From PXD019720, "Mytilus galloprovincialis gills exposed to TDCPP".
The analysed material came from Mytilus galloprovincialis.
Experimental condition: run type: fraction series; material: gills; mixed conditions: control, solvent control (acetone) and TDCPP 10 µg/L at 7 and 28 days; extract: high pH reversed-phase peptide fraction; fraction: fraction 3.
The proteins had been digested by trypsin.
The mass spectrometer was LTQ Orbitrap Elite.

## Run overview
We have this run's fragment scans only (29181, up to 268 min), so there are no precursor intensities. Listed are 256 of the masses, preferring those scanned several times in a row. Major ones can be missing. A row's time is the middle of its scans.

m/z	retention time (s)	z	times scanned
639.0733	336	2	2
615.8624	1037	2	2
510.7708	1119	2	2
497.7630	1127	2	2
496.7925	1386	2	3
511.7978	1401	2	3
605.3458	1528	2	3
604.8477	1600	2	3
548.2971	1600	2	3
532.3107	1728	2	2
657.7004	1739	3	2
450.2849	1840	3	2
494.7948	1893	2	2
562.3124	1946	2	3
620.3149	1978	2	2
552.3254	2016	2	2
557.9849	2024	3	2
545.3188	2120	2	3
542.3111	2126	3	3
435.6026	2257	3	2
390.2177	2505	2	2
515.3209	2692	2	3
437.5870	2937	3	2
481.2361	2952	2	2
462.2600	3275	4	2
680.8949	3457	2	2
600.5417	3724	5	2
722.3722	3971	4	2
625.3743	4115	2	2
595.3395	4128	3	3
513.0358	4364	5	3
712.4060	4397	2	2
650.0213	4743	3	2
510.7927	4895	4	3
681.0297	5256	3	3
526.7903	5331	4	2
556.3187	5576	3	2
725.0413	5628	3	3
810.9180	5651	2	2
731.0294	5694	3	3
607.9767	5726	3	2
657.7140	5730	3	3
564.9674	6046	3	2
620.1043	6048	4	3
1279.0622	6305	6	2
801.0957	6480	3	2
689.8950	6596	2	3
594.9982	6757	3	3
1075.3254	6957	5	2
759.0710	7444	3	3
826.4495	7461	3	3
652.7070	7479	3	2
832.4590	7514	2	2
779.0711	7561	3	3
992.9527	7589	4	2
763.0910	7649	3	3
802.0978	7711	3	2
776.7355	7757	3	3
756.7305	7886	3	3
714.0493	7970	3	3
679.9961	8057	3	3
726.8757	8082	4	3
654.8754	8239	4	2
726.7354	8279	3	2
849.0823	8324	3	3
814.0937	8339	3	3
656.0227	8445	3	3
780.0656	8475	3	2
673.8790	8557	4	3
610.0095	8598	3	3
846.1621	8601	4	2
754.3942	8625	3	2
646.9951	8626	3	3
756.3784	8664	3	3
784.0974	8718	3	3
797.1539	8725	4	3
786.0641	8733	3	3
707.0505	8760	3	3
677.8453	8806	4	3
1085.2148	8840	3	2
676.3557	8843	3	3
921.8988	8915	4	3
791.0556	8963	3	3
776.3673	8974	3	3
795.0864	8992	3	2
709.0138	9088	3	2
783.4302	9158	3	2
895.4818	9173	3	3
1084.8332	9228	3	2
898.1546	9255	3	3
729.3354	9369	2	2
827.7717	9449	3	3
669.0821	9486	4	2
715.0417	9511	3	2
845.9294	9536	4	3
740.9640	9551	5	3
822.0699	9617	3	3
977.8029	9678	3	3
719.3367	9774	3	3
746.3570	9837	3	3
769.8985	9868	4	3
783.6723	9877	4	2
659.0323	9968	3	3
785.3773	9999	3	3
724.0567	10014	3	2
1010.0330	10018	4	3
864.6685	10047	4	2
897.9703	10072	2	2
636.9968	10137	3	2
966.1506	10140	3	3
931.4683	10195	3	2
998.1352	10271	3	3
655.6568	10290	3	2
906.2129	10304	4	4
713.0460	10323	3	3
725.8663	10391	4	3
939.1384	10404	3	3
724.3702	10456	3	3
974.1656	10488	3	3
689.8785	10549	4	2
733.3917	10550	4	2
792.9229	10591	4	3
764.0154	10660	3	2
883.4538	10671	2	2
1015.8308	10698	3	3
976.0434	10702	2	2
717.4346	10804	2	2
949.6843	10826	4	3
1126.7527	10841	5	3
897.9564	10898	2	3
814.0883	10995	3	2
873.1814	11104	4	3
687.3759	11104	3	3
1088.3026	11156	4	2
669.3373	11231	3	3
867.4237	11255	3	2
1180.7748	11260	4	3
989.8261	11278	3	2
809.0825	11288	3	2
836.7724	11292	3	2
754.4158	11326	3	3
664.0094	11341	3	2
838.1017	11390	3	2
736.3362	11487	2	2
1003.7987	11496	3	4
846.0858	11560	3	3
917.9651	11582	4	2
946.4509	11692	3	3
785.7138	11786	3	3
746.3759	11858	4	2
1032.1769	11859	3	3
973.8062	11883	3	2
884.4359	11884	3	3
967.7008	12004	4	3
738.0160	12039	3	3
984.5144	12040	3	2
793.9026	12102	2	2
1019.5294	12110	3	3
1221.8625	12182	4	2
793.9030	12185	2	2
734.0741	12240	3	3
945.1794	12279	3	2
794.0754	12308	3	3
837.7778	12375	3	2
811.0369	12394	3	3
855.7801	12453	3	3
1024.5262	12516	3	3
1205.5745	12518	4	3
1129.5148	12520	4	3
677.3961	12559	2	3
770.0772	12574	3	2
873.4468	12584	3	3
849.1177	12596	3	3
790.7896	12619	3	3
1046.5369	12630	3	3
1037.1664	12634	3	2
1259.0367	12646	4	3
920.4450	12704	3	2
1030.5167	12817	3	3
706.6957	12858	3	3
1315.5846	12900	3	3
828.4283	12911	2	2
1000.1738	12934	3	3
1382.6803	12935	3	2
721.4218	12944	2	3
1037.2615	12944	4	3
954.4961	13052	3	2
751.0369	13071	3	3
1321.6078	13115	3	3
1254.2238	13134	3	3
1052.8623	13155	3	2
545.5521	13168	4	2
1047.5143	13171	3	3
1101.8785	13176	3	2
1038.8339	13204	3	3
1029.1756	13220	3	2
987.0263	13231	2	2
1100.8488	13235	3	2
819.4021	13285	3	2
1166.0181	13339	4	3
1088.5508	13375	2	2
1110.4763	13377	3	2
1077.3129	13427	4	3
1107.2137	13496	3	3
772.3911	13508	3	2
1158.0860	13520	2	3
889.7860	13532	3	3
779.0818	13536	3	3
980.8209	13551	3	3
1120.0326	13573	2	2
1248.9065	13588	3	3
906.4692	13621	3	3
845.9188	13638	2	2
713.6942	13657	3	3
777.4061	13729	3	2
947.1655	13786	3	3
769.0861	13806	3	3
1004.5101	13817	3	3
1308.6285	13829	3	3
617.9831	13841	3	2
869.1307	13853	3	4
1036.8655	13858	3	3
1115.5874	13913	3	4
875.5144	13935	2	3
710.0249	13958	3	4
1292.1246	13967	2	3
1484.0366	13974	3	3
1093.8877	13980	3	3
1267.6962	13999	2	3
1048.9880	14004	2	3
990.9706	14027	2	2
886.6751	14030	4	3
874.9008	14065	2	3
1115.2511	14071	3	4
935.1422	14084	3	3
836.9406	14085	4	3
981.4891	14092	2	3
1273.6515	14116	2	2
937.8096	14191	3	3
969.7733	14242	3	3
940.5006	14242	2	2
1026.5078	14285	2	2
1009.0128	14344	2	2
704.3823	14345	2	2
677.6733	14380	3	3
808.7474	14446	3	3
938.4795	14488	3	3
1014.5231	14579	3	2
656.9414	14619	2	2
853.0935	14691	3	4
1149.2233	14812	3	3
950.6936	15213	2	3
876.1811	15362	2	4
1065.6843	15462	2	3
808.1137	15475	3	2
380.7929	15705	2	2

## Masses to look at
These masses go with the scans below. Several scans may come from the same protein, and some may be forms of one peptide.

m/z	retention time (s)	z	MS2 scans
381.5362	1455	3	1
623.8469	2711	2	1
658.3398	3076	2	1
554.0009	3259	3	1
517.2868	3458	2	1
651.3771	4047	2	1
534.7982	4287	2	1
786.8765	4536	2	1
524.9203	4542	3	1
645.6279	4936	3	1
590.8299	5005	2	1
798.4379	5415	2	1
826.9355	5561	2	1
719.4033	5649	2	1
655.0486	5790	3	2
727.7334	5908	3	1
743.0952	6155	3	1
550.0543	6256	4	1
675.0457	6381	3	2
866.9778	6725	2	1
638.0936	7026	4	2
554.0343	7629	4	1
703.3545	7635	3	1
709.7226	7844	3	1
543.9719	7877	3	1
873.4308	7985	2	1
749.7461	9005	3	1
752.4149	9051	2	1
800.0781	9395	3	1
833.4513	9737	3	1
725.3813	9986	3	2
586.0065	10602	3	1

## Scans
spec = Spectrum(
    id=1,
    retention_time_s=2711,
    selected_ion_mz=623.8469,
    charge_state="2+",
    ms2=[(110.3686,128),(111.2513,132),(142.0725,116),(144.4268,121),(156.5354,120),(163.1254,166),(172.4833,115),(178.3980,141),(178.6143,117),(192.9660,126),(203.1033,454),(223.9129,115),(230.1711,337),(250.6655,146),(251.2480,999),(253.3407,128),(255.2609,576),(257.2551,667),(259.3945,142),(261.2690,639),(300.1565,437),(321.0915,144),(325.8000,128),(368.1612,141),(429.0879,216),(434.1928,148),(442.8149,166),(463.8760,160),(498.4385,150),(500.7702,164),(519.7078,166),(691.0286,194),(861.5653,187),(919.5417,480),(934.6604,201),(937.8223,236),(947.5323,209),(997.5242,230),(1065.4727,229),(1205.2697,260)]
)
Peptide: no reliable match

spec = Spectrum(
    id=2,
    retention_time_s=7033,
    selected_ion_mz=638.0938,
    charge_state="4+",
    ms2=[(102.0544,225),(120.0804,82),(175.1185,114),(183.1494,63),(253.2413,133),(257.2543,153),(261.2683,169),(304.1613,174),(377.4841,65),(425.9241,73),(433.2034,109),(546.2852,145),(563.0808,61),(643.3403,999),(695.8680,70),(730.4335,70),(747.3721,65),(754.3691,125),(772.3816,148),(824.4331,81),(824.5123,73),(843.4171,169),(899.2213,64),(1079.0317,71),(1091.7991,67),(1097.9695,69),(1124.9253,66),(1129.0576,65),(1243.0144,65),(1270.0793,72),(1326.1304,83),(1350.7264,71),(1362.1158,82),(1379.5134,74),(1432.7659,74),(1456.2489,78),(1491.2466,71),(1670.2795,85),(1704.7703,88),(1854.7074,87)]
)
Peptide: [TMT6plex]-LRLPDRPGSLENEAEPLEER
Match confidence: 90%
Peak labels: 175.1185 [y(1)], 304.1613 [y(2)], 433.2034 [y(3)], 546.2852 [y(4)], 643.3403 [y(5)], 772.3816 [y(6)], 843.4171 [y(7)], 824.5123 [b(5)], 754.3691 [y(6)-18], 102.0544 [immonium E]

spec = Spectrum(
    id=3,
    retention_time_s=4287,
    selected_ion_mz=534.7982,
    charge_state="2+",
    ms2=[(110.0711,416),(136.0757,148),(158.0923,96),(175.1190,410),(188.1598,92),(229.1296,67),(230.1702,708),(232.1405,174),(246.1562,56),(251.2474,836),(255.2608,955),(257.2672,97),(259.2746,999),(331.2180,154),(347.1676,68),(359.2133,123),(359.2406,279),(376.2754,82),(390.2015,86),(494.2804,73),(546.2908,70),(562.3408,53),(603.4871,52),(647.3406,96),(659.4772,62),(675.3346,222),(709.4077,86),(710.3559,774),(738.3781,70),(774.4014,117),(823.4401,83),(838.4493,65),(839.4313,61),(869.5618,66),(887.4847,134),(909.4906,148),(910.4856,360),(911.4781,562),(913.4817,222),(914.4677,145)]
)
Peptide: [TMT6plex]-TYTDLAR
Match confidence: 99%
Peak labels: 175.1190 [y(1)], 246.1562 [y(2)], 359.2406 [y(3)], 738.3781 [y(6)], 331.2180 [b(1)], 494.2804 [b(2)], 710.3559 [b(4)], 823.4401 [b(5)], 158.0923 [y(1)-17], 229.1296 [y(2)-17], 136.0757 [immonium Y], 230.1702 [intact tag]

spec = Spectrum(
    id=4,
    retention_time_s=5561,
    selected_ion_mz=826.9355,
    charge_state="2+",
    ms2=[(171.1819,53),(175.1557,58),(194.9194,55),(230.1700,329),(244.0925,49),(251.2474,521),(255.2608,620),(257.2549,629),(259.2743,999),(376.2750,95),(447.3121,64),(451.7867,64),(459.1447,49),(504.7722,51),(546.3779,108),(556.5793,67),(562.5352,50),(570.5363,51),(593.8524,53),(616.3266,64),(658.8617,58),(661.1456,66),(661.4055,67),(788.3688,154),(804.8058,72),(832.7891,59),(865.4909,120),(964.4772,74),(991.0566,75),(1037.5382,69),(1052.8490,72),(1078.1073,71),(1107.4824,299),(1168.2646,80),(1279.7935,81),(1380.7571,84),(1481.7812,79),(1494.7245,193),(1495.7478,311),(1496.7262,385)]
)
Peptide: [TMT6plex]-GGGGGTGDGFDVAK[TMT6plex]
Match confidence: 90%
Peak labels: 376.2750 [y(1)], 447.3121 [y(2)], 546.3779 [y(3)], 661.4055 [y(4)], 865.4909 [y(6)], 1037.5382 [y(8)], 616.3266 [b(6)], 788.3688 [b(8)], 1107.4824 [b(11)], 230.1700 [intact tag]

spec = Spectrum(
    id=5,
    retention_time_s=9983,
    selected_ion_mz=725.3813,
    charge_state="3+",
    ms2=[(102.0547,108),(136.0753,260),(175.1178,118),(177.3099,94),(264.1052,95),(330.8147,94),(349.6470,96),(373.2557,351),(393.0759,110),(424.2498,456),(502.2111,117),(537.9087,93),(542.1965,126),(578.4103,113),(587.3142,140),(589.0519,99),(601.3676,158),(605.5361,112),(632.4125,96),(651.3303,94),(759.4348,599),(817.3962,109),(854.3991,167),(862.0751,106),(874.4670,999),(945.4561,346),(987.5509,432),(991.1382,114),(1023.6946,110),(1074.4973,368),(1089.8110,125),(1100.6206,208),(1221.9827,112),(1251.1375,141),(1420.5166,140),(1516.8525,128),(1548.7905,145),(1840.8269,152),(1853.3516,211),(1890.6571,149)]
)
Peptide: [TMT6plex]-GHYTEGAELIDSALDVVR
Match confidence: 99%
Peak labels: 175.1178 [y(1)], 373.2557 [y(3)], 601.3676 [y(5)], 759.4348 [y(7)], 874.4670 [y(8)], 987.5509 [y(9)], 1100.6206 [y(10)], 424.2498 [b(2)], 587.3142 [b(3)], 817.3962 [b(5)], 945.4561 [b(7)], 1074.4973 [b(8)], 102.0547 [immonium E], 136.0753 [immonium Y]

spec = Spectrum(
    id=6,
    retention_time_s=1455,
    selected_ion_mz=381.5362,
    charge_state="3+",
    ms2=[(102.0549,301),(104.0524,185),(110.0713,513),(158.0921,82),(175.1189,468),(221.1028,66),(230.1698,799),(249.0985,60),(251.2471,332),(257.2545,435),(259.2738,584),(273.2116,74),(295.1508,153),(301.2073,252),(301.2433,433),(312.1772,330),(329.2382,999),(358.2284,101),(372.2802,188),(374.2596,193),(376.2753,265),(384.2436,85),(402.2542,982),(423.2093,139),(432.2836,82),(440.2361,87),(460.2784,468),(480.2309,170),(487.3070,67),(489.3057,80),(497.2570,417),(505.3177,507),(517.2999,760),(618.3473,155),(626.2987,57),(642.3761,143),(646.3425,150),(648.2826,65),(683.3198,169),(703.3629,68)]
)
Peptide: [TMT6plex]-VMGEGQHR
Match confidence: 99%
Peak labels: 175.1189 [y(1)], 312.1772 [y(2)], 440.2361 [y(3)], 497.2570 [y(4)], 626.2987 [y(5)], 683.3198 [y(6)], 329.2382 [b(1)], 460.2784 [b(2)], 517.2999 [b(3)], 646.3425 [b(4)], 703.3629 [b(5)], 158.0921 [y(1)-17], 295.1508 [y(2)-17], 423.2093 [y(3)-17], 480.2309 [y(4)-17], 301.2433 [a(1)], 432.2836 [a(2)], 489.3057 [a(3)], 618.3473 [a(4)], 102.0549 [immonium E], 104.0524 [immonium M], 110.0713 [immonium H], 230.1698 [intact tag]

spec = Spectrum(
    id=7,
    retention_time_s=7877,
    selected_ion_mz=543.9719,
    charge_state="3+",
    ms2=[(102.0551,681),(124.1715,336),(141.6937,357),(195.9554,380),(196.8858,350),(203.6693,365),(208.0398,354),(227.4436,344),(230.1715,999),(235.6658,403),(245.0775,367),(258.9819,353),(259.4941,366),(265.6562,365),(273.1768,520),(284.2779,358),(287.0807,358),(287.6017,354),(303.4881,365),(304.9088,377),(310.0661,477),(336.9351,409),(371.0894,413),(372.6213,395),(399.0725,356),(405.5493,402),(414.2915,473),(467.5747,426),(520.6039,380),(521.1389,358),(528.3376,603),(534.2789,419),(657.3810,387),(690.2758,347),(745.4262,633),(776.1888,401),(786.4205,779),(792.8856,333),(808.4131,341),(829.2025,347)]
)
Peptide: [TMT6plex]-IANEEVTNELLR
Match confidence: 90%
Peak labels: 745.4262 [y(6)], 414.2915 [b(2)], 528.3376 [b(3)], 657.3810 [b(4)], 786.4205 [b(5)], 102.0551 [immonium E], 230.1715 [intact tag]

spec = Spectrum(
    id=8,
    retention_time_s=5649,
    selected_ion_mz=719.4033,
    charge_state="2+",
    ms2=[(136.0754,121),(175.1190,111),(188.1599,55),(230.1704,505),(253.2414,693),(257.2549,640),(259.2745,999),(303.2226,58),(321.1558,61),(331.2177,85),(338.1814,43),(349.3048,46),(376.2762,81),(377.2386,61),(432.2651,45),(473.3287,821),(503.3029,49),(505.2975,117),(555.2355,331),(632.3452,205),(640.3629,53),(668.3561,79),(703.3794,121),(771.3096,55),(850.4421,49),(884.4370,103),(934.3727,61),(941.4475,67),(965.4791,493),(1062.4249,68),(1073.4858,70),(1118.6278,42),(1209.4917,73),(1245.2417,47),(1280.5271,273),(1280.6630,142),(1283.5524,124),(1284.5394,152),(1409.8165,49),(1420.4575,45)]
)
Peptide: [TMT6plex]-TTAEAFDPK[TMT6plex]
Match confidence: 99%
Peak labels: 376.2762 [y(1)], 473.3287 [y(2)], 331.2177 [b(1)], 432.2651 [b(2)], 503.3029 [b(3)], 632.3452 [b(4)], 703.3794 [b(5)], 965.4791 [b(7)], 303.2226 [a(1)], 230.1704 [intact tag]

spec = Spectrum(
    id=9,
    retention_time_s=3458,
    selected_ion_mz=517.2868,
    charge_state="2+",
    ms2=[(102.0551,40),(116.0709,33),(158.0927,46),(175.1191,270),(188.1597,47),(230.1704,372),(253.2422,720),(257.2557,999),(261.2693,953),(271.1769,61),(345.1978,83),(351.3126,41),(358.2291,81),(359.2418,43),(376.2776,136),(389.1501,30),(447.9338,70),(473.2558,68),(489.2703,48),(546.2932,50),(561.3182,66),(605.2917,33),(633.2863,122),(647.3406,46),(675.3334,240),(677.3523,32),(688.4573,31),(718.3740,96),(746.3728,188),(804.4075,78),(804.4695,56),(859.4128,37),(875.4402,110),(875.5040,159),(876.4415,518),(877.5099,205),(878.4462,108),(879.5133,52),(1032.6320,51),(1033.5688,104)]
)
Peptide: [TMT6plex]-QMGEALR
Match confidence: 98%
Peak labels: 175.1191 [y(1)], 359.2418 [y(3)], 358.2291 [b(1)], 489.2703 [b(2)], 546.2932 [b(3)], 675.3334 [b(4)], 746.3728 [b(5)], 158.0927 [y(1)-17], 271.1769 [y(2)-17], 647.3406 [a(4)], 718.3740 [a(5)], 1033.5688 [prec], 102.0551 [immonium E], 230.1704 [intact tag]

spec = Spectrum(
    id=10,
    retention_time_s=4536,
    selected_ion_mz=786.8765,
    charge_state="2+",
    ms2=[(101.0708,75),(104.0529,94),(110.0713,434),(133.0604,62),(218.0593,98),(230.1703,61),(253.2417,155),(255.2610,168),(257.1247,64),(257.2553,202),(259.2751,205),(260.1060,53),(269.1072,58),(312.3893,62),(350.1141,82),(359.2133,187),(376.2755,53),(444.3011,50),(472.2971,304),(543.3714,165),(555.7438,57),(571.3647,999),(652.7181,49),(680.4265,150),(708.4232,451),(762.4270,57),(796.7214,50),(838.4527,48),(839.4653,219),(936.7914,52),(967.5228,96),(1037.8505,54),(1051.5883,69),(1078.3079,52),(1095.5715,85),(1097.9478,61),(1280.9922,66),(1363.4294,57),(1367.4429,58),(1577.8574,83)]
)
Peptide: [TMT6plex]-EIVHMQAGQC[Carbamidomethyl]GN
Match confidence: 99%
Peak labels: 133.0604 [y(1)], 350.1141 [y(3)], 359.2133 [b(1)], 472.2971 [b(2)], 571.3647 [b(3)], 708.4232 [b(4)], 839.4653 [b(5)], 967.5228 [b(6)], 1095.5715 [b(8)], 444.3011 [a(2)], 543.3714 [a(3)], 680.4265 [a(4)], 218.0593 [int(C[Carbamidomethyl]G)], 257.1247 [int(QAG)], 260.1060 [int(MQ)], 269.1072 [int(HM)], 101.0708 [immonium Q], 104.0529 [immonium M], 110.0713 [immonium H], 230.1703 [intact tag]

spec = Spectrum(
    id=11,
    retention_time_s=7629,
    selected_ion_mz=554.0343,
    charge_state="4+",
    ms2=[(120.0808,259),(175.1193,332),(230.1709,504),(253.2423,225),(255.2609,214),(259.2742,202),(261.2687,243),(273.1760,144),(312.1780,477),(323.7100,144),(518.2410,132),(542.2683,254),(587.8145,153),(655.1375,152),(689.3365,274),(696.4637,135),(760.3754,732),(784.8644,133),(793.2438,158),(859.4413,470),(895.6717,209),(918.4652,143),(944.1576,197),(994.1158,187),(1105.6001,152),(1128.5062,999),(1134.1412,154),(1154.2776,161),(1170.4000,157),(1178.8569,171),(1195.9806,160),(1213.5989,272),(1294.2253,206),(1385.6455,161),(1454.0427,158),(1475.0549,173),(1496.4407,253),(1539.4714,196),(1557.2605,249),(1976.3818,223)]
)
Peptide: [TMT6plex]-DRPDEDGNLLVAFTEHR
Match confidence: 90%
Peak labels: 175.1193 [y(1)], 312.1780 [y(2)], 542.2683 [y(4)], 689.3365 [y(5)], 760.3754 [y(6)], 859.4413 [y(7)], 1128.5062 [b(8)], 120.0808 [immonium F], 230.1709 [intact tag]

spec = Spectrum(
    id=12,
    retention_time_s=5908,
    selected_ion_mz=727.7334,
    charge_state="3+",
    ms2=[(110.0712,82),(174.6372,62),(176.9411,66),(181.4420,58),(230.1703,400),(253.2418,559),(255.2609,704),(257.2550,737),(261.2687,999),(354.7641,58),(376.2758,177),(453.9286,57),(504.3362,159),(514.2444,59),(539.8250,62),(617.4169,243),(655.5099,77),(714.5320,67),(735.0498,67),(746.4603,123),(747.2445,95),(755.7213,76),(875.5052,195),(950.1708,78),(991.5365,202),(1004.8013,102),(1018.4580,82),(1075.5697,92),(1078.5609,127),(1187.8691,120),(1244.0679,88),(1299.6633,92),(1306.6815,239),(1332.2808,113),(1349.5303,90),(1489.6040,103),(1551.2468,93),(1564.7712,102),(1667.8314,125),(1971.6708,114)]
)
Peptide: [TMT6plex]-K[TMT6plex]SSDDSLDEELQK[TMT6plex]
Match confidence: 99%
Peak labels: 376.2758 [y(1)], 504.3362 [y(2)], 617.4169 [y(3)], 746.4603 [y(4)], 875.5052 [y(5)], 991.5365 [b(5)], 1078.5609 [b(6)], 1306.6815 [b(8)], 1564.7712 [b(10)], 230.1703 [intact tag]

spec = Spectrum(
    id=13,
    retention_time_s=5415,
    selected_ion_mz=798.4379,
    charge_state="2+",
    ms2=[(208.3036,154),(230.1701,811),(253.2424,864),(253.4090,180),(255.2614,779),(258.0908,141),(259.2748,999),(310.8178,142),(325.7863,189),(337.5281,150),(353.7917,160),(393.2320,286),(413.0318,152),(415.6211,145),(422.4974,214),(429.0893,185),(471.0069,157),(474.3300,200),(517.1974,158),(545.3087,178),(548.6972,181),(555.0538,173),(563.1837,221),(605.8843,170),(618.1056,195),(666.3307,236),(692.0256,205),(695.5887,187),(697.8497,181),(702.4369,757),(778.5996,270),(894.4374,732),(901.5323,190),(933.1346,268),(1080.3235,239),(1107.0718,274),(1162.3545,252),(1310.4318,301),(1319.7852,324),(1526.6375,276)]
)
Peptide: [TMT6plex]-YGSEIDPQTK[TMT6plex]
Match confidence: 90%
Peak labels: 702.4369 [y(4)], 393.2320 [b(1)], 666.3307 [b(4)], 894.4374 [b(6)], 230.1701 [intact tag]

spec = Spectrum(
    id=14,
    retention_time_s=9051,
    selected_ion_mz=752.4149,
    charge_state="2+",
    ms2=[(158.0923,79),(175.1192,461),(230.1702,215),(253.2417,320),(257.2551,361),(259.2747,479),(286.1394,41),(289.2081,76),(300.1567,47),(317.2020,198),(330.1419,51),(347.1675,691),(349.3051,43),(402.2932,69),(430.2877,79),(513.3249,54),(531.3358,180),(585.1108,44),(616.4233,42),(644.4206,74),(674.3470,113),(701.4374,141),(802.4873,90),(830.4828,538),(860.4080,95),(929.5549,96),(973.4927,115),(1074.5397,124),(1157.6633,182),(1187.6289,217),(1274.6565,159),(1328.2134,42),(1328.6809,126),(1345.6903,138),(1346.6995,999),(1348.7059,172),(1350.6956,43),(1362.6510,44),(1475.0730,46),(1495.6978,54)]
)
Peptide: [TMT6plex]-SLTLGEVLDGDR
Match confidence: 99%
Peak labels: 175.1192 [y(1)], 347.1675 [y(3)], 674.3470 [y(6)], 860.4080 [y(8)], 973.4927 [y(9)], 1074.5397 [y(10)], 1187.6289 [y(11)], 317.2020 [b(1)], 430.2877 [b(2)], 531.3358 [b(3)], 644.4206 [b(4)], 701.4374 [b(5)], 830.4828 [b(6)], 929.5549 [b(7)], 1157.6633 [b(9)], 158.0923 [y(1)-17], 330.1419 [y(3)-17], 513.3249 [b(3)-18], 289.2081 [a(1)], 402.2932 [a(2)], 616.4233 [a(4)], 802.4873 [a(6)], 286.1394 [int(GEV)], 300.1567 [int(LGE)], 230.1702 [intact tag]

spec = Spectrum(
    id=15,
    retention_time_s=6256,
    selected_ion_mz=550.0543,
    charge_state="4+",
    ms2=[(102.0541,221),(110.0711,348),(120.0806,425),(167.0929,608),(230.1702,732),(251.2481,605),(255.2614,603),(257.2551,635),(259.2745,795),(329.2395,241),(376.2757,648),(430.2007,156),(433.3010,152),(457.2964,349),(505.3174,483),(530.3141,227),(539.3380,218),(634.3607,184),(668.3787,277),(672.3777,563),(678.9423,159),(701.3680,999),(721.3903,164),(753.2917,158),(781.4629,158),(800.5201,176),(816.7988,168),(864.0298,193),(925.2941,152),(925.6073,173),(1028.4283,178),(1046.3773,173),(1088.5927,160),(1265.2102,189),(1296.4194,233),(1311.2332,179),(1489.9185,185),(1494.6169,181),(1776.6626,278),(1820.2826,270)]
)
Peptide: [TMT6plex]-VQEDVGK[TMT6plex]DFSEEK[TMT6plex]
Match confidence: 99%
Peak labels: 376.2757 [y(1)], 505.3174 [y(2)], 634.3607 [y(3)], 721.3903 [y(4)], 329.2395 [b(1)], 457.2964 [b(2)], 701.3680 [b(4)], 530.3141 [int(GK[TMT6plex]D)], 102.0541 [immonium E], 120.0806 [immonium F], 230.1702 [intact tag]

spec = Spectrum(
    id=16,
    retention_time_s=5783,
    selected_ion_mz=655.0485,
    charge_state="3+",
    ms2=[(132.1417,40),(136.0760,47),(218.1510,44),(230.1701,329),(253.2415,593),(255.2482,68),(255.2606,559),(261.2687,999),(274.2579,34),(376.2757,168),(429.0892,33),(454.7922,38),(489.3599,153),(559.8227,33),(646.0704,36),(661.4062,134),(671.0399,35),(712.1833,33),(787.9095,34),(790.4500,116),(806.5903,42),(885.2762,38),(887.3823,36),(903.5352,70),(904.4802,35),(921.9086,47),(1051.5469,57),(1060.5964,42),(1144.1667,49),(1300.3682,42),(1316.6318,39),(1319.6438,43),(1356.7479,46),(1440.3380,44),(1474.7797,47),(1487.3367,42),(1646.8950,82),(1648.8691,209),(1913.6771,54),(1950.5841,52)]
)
Peptide: [TMT6plex]-AK[TMT6plex]GETDLEGDLK[TMT6plex]
Match confidence: 90%
Peak labels: 376.2757 [y(1)], 489.3599 [y(2)], 661.4062 [y(4)], 790.4500 [y(5)], 903.5352 [y(6)], 1060.5964 [b(6)], 1474.7797 [b(10)], 230.1701 [intact tag]

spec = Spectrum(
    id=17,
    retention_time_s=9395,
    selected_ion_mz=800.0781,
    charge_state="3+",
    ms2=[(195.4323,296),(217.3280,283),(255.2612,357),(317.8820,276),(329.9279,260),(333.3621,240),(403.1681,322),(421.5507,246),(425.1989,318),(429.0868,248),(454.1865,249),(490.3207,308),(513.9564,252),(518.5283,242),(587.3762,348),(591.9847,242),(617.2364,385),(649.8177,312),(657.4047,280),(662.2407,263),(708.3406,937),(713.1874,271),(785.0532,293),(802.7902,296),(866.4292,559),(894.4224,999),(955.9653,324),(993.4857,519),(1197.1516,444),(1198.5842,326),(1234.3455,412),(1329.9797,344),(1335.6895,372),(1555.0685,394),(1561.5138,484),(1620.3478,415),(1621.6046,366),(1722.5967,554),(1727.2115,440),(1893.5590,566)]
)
Peptide: [TMT6plex]-EGEYWVLDTSSDVTPNK[TMT6plex]
Match confidence: 90%
Peak labels: 490.3207 [y(2)], 587.3762 [y(3)], 708.3406 [b(4)], 894.4224 [b(5)], 993.4857 [b(6)], 866.4292 [a(5)]

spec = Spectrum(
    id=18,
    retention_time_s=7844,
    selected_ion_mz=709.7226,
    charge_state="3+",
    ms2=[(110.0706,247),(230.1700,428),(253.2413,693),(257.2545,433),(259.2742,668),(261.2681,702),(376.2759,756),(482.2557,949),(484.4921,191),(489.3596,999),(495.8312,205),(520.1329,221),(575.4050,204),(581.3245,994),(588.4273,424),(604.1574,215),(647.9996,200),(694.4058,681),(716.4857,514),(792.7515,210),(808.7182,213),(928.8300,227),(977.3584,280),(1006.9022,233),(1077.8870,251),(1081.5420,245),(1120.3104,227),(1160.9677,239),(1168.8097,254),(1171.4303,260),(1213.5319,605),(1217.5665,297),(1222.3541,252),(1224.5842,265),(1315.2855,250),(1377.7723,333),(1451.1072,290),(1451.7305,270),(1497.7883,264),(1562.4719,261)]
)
Peptide: [TMT6plex]-DHVLC[Carbamidomethyl]DEDVVQVIK[TMT6plex]
Match confidence: 99%
Peak labels: 376.2759 [y(1)], 489.3596 [y(2)], 588.4273 [y(3)], 716.4857 [y(4)], 482.2557 [b(2)], 581.3245 [b(3)], 694.4058 [b(4)], 1213.5319 [b(8)], 520.1329 [int(C[Carbamidomethyl]DED)], 110.0706 [immonium H], 230.1700 [intact tag]

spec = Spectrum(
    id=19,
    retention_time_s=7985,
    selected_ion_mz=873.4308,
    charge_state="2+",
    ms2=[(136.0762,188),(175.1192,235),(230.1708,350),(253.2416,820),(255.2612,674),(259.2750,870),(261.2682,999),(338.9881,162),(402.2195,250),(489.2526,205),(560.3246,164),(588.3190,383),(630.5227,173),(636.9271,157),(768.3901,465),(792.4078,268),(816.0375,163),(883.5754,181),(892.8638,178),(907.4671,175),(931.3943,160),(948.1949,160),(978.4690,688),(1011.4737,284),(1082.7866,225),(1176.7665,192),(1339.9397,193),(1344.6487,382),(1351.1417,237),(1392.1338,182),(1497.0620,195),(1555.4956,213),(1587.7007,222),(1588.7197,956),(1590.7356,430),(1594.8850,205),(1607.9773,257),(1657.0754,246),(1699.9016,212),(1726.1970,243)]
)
Peptide: [TMT6plex]-GDSVFGADYSTLER
Match confidence: 99%
Peak labels: 175.1192 [y(1)], 768.3901 [y(6)], 1011.4737 [y(9)], 1344.6487 [y(12)], 402.2195 [b(2)], 489.2526 [b(3)], 588.3190 [b(4)], 792.4078 [b(6)], 978.4690 [b(8)], 560.3246 [a(4)], 136.0762 [immonium Y], 230.1708 [intact tag]

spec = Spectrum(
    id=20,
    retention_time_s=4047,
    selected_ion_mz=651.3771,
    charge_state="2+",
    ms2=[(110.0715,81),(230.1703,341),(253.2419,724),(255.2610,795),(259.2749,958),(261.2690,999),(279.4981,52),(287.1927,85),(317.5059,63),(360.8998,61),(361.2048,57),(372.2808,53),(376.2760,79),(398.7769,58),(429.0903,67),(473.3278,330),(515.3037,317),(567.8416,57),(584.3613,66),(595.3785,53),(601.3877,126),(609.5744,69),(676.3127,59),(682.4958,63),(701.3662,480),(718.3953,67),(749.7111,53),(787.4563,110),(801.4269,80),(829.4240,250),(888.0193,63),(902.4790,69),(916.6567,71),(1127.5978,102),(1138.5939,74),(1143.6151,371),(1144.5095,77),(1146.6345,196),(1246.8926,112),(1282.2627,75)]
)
Peptide: [TMT6plex]-GIDADQPK[TMT6plex]
Match confidence: 99%
Peak labels: 376.2760 [y(1)], 473.3278 [y(2)], 601.3877 [y(3)], 787.4563 [y(5)], 902.4790 [y(6)], 287.1927 [b(1)], 515.3037 [b(3)], 701.3662 [b(5)], 829.4240 [b(6)], 584.3613 [y(3)-17], 372.2808 [a(2)], 801.4269 [a(6)], 230.1703 [intact tag]

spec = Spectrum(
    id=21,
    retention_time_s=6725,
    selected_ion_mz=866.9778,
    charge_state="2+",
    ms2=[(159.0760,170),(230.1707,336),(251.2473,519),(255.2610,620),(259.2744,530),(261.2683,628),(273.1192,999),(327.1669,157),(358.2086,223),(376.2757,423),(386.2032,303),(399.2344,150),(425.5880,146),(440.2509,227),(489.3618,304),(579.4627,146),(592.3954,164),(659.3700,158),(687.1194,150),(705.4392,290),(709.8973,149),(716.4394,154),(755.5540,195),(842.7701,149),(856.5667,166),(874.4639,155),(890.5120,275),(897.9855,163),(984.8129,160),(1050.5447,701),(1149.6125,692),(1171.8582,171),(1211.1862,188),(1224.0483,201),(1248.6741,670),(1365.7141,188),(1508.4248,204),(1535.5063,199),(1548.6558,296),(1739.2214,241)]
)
Peptide: TGNLVVVC[Carbamidomethyl]ANSELK[TMT6plex]
Match confidence: 99%
Peak labels: 376.2757 [y(1)], 489.3618 [y(2)], 705.4392 [y(4)], 890.5120 [y(6)], 1050.5447 [y(7)], 1149.6125 [y(8)], 1248.6741 [y(9)], 159.0760 [b(2)], 273.1192 [b(3)], 386.2032 [b(4)], 358.2086 [a(4)], 230.1707 [intact tag]

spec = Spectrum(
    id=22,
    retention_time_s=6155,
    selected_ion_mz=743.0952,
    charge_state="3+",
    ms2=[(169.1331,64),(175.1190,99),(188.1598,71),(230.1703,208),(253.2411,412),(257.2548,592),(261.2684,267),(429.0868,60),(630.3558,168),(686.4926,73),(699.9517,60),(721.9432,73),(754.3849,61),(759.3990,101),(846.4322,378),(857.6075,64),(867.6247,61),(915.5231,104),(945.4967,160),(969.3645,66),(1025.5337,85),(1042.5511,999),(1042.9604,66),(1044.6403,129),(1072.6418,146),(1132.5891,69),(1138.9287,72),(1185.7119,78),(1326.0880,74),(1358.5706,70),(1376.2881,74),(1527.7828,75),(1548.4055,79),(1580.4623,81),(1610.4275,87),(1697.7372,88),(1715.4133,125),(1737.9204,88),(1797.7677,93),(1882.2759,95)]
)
Peptide: [TMT6plex]-VK[TMT6plex]QEEIPVSEGAEVVR
Match confidence: 99%
Peak labels: 175.1190 [y(1)], 630.3558 [y(6)], 759.3990 [y(7)], 846.4322 [y(8)], 945.4967 [y(9)], 1042.5511 [y(10)], 686.4926 [b(2)], 1072.6418 [b(5)], 1185.7119 [b(6)], 1025.5337 [y(10)-17], 1044.6403 [a(5)], 230.1703 [intact tag]

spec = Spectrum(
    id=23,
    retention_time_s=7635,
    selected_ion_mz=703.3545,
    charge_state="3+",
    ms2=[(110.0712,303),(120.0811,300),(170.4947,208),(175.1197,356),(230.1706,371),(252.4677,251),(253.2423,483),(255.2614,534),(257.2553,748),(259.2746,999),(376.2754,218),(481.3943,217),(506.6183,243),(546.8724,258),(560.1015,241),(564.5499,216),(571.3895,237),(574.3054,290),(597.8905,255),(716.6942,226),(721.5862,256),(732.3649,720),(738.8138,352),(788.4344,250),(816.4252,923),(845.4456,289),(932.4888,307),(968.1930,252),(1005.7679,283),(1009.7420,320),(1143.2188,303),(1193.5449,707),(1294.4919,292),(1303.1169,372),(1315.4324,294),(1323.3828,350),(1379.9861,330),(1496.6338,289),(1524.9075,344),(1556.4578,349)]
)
Peptide: [TMT6plex]-ESQELVTC[Carbamidomethyl]SLSNLNER
Match confidence: 90%
Peak labels: 175.1197 [y(1)], 732.3649 [y(6)], 845.4456 [y(7)], 932.4888 [y(8)], 1193.5449 [y(10)], 574.3054 [b(3)], 816.4252 [b(5)], 788.4344 [a(5)], 230.1706 [intact tag]

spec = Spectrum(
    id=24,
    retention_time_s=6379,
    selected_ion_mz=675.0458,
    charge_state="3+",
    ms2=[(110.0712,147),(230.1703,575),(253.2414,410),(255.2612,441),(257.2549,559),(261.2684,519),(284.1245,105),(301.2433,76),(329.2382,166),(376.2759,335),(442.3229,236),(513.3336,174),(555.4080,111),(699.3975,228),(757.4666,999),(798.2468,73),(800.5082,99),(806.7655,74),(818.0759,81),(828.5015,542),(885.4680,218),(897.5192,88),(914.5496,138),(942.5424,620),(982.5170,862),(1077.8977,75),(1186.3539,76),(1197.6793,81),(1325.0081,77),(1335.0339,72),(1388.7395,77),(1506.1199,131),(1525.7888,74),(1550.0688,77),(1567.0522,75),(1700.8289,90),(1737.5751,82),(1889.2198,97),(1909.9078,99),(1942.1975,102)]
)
Peptide: [TMT6plex]-VILSDANVPGEGEHK[TMT6plex]
Match confidence: 99%
Peak labels: 376.2759 [y(1)], 513.3336 [y(2)], 699.3975 [y(4)], 885.4680 [y(6)], 982.5170 [y(7)], 329.2382 [b(1)], 442.3229 [b(2)], 555.4080 [b(3)], 757.4666 [b(5)], 828.5015 [b(6)], 942.5424 [b(7)], 301.2433 [a(1)], 800.5082 [a(6)], 914.5496 [a(7)], 284.1245 [int(PGE)], 110.0712 [immonium H], 230.1703 [intact tag]

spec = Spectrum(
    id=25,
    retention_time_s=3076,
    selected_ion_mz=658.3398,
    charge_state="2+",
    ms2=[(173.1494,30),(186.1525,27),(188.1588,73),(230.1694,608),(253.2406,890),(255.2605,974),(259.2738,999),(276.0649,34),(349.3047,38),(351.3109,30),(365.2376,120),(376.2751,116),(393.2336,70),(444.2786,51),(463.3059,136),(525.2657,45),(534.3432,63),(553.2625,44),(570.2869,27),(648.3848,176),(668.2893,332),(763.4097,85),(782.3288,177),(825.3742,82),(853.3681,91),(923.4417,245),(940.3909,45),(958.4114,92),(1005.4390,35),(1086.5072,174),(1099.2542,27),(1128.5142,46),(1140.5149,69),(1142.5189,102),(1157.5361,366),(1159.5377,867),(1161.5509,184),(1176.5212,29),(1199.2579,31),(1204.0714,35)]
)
Peptide: [TMT6plex]-YC[Carbamidomethyl]ANDSK[TMT6plex]
Match confidence: 85%
Peak labels: 376.2751 [y(1)], 463.3059 [y(2)], 763.4097 [y(5)], 923.4417 [y(6)], 393.2336 [b(1)], 553.2625 [b(2)], 853.3681 [b(5)], 940.3909 [b(6)], 365.2376 [a(1)], 525.2657 [a(2)], 825.3742 [a(5)], 230.1694 [intact tag]

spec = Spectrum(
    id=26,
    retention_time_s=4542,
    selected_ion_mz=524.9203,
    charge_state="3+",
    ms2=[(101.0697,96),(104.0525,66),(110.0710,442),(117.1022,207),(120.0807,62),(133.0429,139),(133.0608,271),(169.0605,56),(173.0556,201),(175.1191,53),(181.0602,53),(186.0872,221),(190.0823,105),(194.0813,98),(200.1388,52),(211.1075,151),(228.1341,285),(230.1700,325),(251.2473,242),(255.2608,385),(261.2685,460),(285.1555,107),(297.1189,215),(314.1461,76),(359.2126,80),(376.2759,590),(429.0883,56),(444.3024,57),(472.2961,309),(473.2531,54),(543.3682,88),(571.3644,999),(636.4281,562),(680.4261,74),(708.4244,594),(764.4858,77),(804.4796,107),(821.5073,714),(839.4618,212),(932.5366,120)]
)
Same neutral mass as scan 10, in a different charge state and at about the same time. The peaks in common include scan 10's b(1), b(2), b(3), b(4), b(5) and y(1).
Peptide: [TMT6plex]-EIVHMQAGQC[Carbamidomethyl]GN
Match confidence: 99%
Peak labels: 133.0608 [y(1)], 190.0823 [y(2)], 359.2126 [b(1)], 472.2961 [b(2)], 571.3644 [b(3)], 708.4244 [b(4)], 839.4618 [b(5)], 173.0556 [y(2)-17], 444.3024 [a(2)], 543.3682 [a(3)], 680.4261 [a(4)], 101.0697 [immonium Q], 104.0525 [immonium M], 110.0710 [immonium H], 133.0429 [immonium C(cam)], 230.1700 [intact tag]

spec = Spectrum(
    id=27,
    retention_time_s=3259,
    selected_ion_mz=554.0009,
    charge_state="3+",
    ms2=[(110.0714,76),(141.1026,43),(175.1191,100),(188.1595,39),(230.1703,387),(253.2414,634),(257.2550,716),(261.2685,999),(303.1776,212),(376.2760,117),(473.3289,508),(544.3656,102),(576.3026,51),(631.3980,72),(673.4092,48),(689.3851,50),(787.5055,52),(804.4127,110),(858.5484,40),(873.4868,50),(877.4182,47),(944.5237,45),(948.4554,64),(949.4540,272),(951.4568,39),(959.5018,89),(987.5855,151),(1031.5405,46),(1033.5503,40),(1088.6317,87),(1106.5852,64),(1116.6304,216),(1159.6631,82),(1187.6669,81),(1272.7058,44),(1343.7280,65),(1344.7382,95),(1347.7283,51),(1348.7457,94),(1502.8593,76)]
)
Peptide: [TMT6plex]-K[TMT6plex]EAAEEAPK[TMT6plex]
Match confidence: 99%
Peak labels: 376.2760 [y(1)], 473.3289 [y(2)], 544.3656 [y(3)], 673.4092 [y(4)], 873.4868 [y(6)], 944.5237 [y(7)], 787.5055 [b(3)], 858.5484 [b(4)], 987.5855 [b(5)], 1116.6304 [b(6)], 1187.6669 [b(7)], 1088.6317 [a(6)], 230.1703 [intact tag]
Likely interfering peptide: [TMT6plex]-SC[Carbamidomethyl]VIDGAR, 2+, precursor 553.79. Ions: 175.1191 [y(1)], 303.1776 [y(3)], 576.3026 [b(3)], 689.3851 [b(4)], 804.4127 [b(5)]

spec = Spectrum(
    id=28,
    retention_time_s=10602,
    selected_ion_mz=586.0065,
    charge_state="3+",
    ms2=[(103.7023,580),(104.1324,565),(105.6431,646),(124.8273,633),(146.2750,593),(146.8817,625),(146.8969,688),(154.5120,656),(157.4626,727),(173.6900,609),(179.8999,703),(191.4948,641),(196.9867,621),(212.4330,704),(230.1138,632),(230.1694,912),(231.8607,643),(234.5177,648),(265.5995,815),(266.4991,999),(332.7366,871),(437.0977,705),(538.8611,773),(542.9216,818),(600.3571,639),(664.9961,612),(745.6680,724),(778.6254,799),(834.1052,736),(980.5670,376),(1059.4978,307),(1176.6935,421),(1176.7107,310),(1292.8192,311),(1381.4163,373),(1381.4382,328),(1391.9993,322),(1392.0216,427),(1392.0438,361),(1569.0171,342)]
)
Peptide: no confident match

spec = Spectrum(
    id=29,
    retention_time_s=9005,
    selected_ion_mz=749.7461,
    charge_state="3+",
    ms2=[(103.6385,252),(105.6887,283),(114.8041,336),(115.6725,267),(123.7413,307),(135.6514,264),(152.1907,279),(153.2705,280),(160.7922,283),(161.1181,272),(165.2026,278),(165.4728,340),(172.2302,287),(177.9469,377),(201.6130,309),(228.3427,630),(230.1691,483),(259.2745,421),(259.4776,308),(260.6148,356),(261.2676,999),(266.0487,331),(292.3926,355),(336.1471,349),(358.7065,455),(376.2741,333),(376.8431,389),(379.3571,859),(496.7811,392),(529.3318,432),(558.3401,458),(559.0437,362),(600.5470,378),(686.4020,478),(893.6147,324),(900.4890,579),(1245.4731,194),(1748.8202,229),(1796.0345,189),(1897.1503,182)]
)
Peptide: none found

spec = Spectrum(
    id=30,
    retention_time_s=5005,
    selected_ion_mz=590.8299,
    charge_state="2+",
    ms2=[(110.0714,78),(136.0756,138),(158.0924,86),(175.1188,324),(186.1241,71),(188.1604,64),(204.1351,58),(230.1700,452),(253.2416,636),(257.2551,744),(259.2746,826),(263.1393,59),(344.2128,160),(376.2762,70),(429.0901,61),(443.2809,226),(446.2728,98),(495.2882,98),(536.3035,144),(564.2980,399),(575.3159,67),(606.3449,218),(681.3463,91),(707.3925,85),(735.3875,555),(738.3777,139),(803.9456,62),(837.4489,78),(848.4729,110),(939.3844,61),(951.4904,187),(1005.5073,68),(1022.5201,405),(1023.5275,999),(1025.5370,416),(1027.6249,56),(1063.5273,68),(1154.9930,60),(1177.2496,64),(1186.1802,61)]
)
Peptide: [TMT6plex]-NVYELSAR
Match confidence: 99%
Peak labels: 175.1188 [y(1)], 446.2728 [y(4)], 575.3159 [y(5)], 738.3777 [y(6)], 837.4489 [y(7)], 344.2128 [b(1)], 443.2809 [b(2)], 606.3449 [b(3)], 735.3875 [b(4)], 848.4729 [b(5)], 158.0924 [y(1)-17], 707.3925 [a(4)], 136.0756 [immonium Y], 230.1700 [intact tag]

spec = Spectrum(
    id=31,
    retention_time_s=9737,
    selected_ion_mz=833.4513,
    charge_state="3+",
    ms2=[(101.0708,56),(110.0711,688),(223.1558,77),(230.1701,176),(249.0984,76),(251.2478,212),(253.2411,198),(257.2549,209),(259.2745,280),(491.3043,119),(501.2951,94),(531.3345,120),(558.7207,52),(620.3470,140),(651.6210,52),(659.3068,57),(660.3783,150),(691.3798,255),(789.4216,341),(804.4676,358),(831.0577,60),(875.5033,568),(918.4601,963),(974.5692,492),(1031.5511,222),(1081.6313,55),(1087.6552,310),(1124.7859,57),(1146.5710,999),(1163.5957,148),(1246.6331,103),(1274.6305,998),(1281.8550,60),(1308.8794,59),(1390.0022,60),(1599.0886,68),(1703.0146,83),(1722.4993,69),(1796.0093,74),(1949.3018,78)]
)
Peptide: [TMT6plex]-TLSEEEIDQHLVAIAEK[TMT6plex]D
Match confidence: 99%
Peak labels: 491.3043 [y(2)], 620.3470 [y(3)], 691.3798 [y(4)], 804.4676 [y(5)], 875.5033 [y(6)], 974.5692 [y(7)], 1087.6552 [y(8)], 531.3345 [b(3)], 660.3783 [b(4)], 789.4216 [b(5)], 918.4601 [b(6)], 1031.5511 [b(7)], 1146.5710 [b(8)], 1274.6305 [b(9)], 1246.6331 [a(9)], 101.0708 [immonium Q], 110.0711 [immonium H], 230.1701 [intact tag]

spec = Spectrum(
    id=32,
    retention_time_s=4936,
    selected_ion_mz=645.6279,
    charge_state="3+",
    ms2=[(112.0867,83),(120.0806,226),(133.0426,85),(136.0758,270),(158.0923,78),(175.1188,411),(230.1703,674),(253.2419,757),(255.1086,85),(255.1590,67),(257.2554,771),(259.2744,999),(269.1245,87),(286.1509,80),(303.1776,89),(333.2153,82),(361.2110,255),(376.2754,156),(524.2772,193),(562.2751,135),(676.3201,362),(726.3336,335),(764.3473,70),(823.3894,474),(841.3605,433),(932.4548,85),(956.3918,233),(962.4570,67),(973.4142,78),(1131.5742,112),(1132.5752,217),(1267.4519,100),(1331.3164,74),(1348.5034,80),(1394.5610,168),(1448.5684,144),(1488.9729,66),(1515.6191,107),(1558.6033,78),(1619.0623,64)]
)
Peptide: [TMT6plex]-MYSDDDRFNC[Carbamidomethyl]VQR
Match confidence: 99%
Peak labels: 175.1188 [y(1)], 303.1776 [y(2)], 562.2751 [y(4)], 676.3201 [y(5)], 823.3894 [y(6)], 361.2110 [b(1)], 524.2772 [b(2)], 726.3336 [b(4)], 841.3605 [b(5)], 956.3918 [b(6)], 158.0923 [y(1)-17], 286.1509 [y(2)-17], 962.4570 [y(7)-17], 1515.6191 [b(10)-18], 333.2153 [a(1)], 112.0867 [immonium R-17], 120.0806 [immonium F], 133.0426 [immonium C(cam)], 136.0758 [immonium Y], 230.1703 [intact tag]

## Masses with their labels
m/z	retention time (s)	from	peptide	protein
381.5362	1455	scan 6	[TMT6plex]-VMGEGQHR	Signal peptidase complex subunit 3 (A0A8B6FDM2)
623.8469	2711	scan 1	no label	-
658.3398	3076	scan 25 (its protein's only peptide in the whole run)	[TMT6plex]-YC[Carbamidomethyl]ANDSK[TMT6plex]	Uncharacterized protein (A0A8B6DPY1) (rests on one peptide)
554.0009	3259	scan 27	[TMT6plex]-K[TMT6plex]EAAEEAPK[TMT6plex]	Poly [ADP-ribose] polymerase (A0A8B6CNC1)
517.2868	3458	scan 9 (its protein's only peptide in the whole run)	[TMT6plex]-QMGEALR	aldehyde dehydrogenase (NAD(+)) (A0A8B6H615) (rests on one peptide)
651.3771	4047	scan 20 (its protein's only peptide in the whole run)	[TMT6plex]-GIDADQPK[TMT6plex]	VWFA domain-containing protein (A0A8B6BZC7) (rests on one peptide)
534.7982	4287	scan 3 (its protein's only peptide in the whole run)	[TMT6plex]-TYTDLAR	Kinesin-like protein (A0A8B6EJE5) (rests on one peptide)
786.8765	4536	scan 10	[TMT6plex]-EIVHMQAGQC[Carbamidomethyl]GN	a variant or close relative of Tubulin beta chain (A0A8B6EYF6)
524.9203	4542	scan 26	[TMT6plex]-EIVHMQAGQC[Carbamidomethyl]GN	a variant or close relative of Tubulin beta chain (A0A8B6EYF6)
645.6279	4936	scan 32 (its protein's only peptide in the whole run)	[TMT6plex]-MYSDDDRFNC[Carbamidomethyl]VQR	Glutathione S-transferase 3, mitochondrial (A0A8B6H2G0) (rests on one peptide)
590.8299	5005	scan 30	[TMT6plex]-NVYELSAR	Uncharacterized protein (A0A8B6ES39)
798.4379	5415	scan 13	[TMT6plex]-YGSEIDPQTK[TMT6plex]	Ankyrin (A0A8B6H9A3)
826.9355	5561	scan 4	[TMT6plex]-GGGGGTGDGFDVAK[TMT6plex]	Developmentally-regulated GTP-binding protein 1 (A0A8B6FI54)
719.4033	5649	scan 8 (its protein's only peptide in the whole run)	[TMT6plex]-TTAEAFDPK[TMT6plex]	Sulfide:quinone oxidoreductase, mitochondrial (A0A8B6HA03) (rests on one peptide)
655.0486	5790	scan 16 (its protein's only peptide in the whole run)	[TMT6plex]-AK[TMT6plex]GETDLEGDLK[TMT6plex]	Bifunctional polynucleotide phosphatase/kinase (A0A8B6GZQ1) (rests on one peptide)
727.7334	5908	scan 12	[TMT6plex]-K[TMT6plex]SSDDSLDEELQK[TMT6plex]	Uncharacterized protein (A0A8B6ES39)
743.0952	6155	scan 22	[TMT6plex]-VK[TMT6plex]QEEIPVSEGAEVVR	Caspase family p20 domain-containing protein (A0A8B6H770)
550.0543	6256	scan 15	[TMT6plex]-VQEDVGK[TMT6plex]DFSEEK[TMT6plex]	Citrate synthase (A0A8B6C153)
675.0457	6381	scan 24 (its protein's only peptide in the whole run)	[TMT6plex]-VILSDANVPGEGEHK[TMT6plex]	5'-3' exoribonuclease (A0A8B6HRC5) (rests on one peptide)
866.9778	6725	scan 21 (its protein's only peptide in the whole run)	TGNLVVVC[Carbamidomethyl]ANSELK[TMT6plex]	aspartate transaminase (A0A8B6GLQ5) (rests on one peptide)
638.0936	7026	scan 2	[TMT6plex]-LRLPDRPGSLENEAEPLEER	Caspase family p20 domain-containing protein (A0A8B6H770)
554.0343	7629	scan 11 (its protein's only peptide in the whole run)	[TMT6plex]-DRPDEDGNLLVAFTEHR	Sulfhydryl light chain (A0A8B6HRK0) (rests on one peptide)
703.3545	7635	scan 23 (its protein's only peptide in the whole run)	[TMT6plex]-ESQELVTC[Carbamidomethyl]SLSNLNER	Nesprin-1 (A0A8B6BKF2) (rests on one peptide)
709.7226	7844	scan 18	[TMT6plex]-DHVLC[Carbamidomethyl]DEDVVQVIK[TMT6plex]	Developmentally-regulated GTP-binding protein 1 (A0A8B6FI54)
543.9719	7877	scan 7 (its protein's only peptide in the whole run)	[TMT6plex]-IANEEVTNELLR	TOM1-like protein 2 (A0A8B6GRI0) (rests on one peptide)
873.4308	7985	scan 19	[TMT6plex]-GDSVFGADYSTLER	Ankyrin (A0A8B6H9A3)
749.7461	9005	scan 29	no label	-
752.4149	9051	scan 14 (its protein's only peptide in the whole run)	[TMT6plex]-SLTLGEVLDGDR	Transmembrane 9 superfamily member (A0A8B6EG60) (rests on one peptide)
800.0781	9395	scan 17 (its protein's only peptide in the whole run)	[TMT6plex]-EGEYWVLDTSSDVTPNK[TMT6plex]	Uncharacterized protein (A0A8B6BGR1) (rests on one peptide)
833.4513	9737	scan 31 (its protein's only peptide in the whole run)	[TMT6plex]-TLSEEEIDQHLVAIAEK[TMT6plex]D	20S proteasome subunit alpha 1 (A0A8B6F3A2) (rests on one peptide)
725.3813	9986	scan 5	[TMT6plex]-GHYTEGAELIDSALDVVR	a variant or close relative of Tubulin beta chain (A0A8B6EYF6)
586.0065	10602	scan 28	no label	-

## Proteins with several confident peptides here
- Scans 2 and 22: 2 peptides of Caspase family p20 domain-containing protein (MGAL_10B021956, A0A8B6H770). These scans cover residues 39-58 and 163-178 of its 329 residues.
- Scans 4 and 18: 2 peptides of Developmentally-regulated GTP-binding protein 1 (MGAL_10B072161, A0A8B6FI54). These scans cover residues 46-59 and 351-364 of its 365 residues.
- Scans 5, 10 and 26: 2 peptides of Tubulin beta chain (MGAL_10B065237, A0A8B6EYF6) or of its close relatives.
- Scans 12 and 30: 2 peptides of Uncharacterized protein (MGAL_10B015569, A0A8B6ES39). These scans cover residues 279-299 of its 432 residues.
- Scans 13 and 19: 2 peptides of Ankyrin (MGAL_10B052103, A0A8B6H9A3). These scans cover residues 675-684 and 924-937 of its 1193 residues.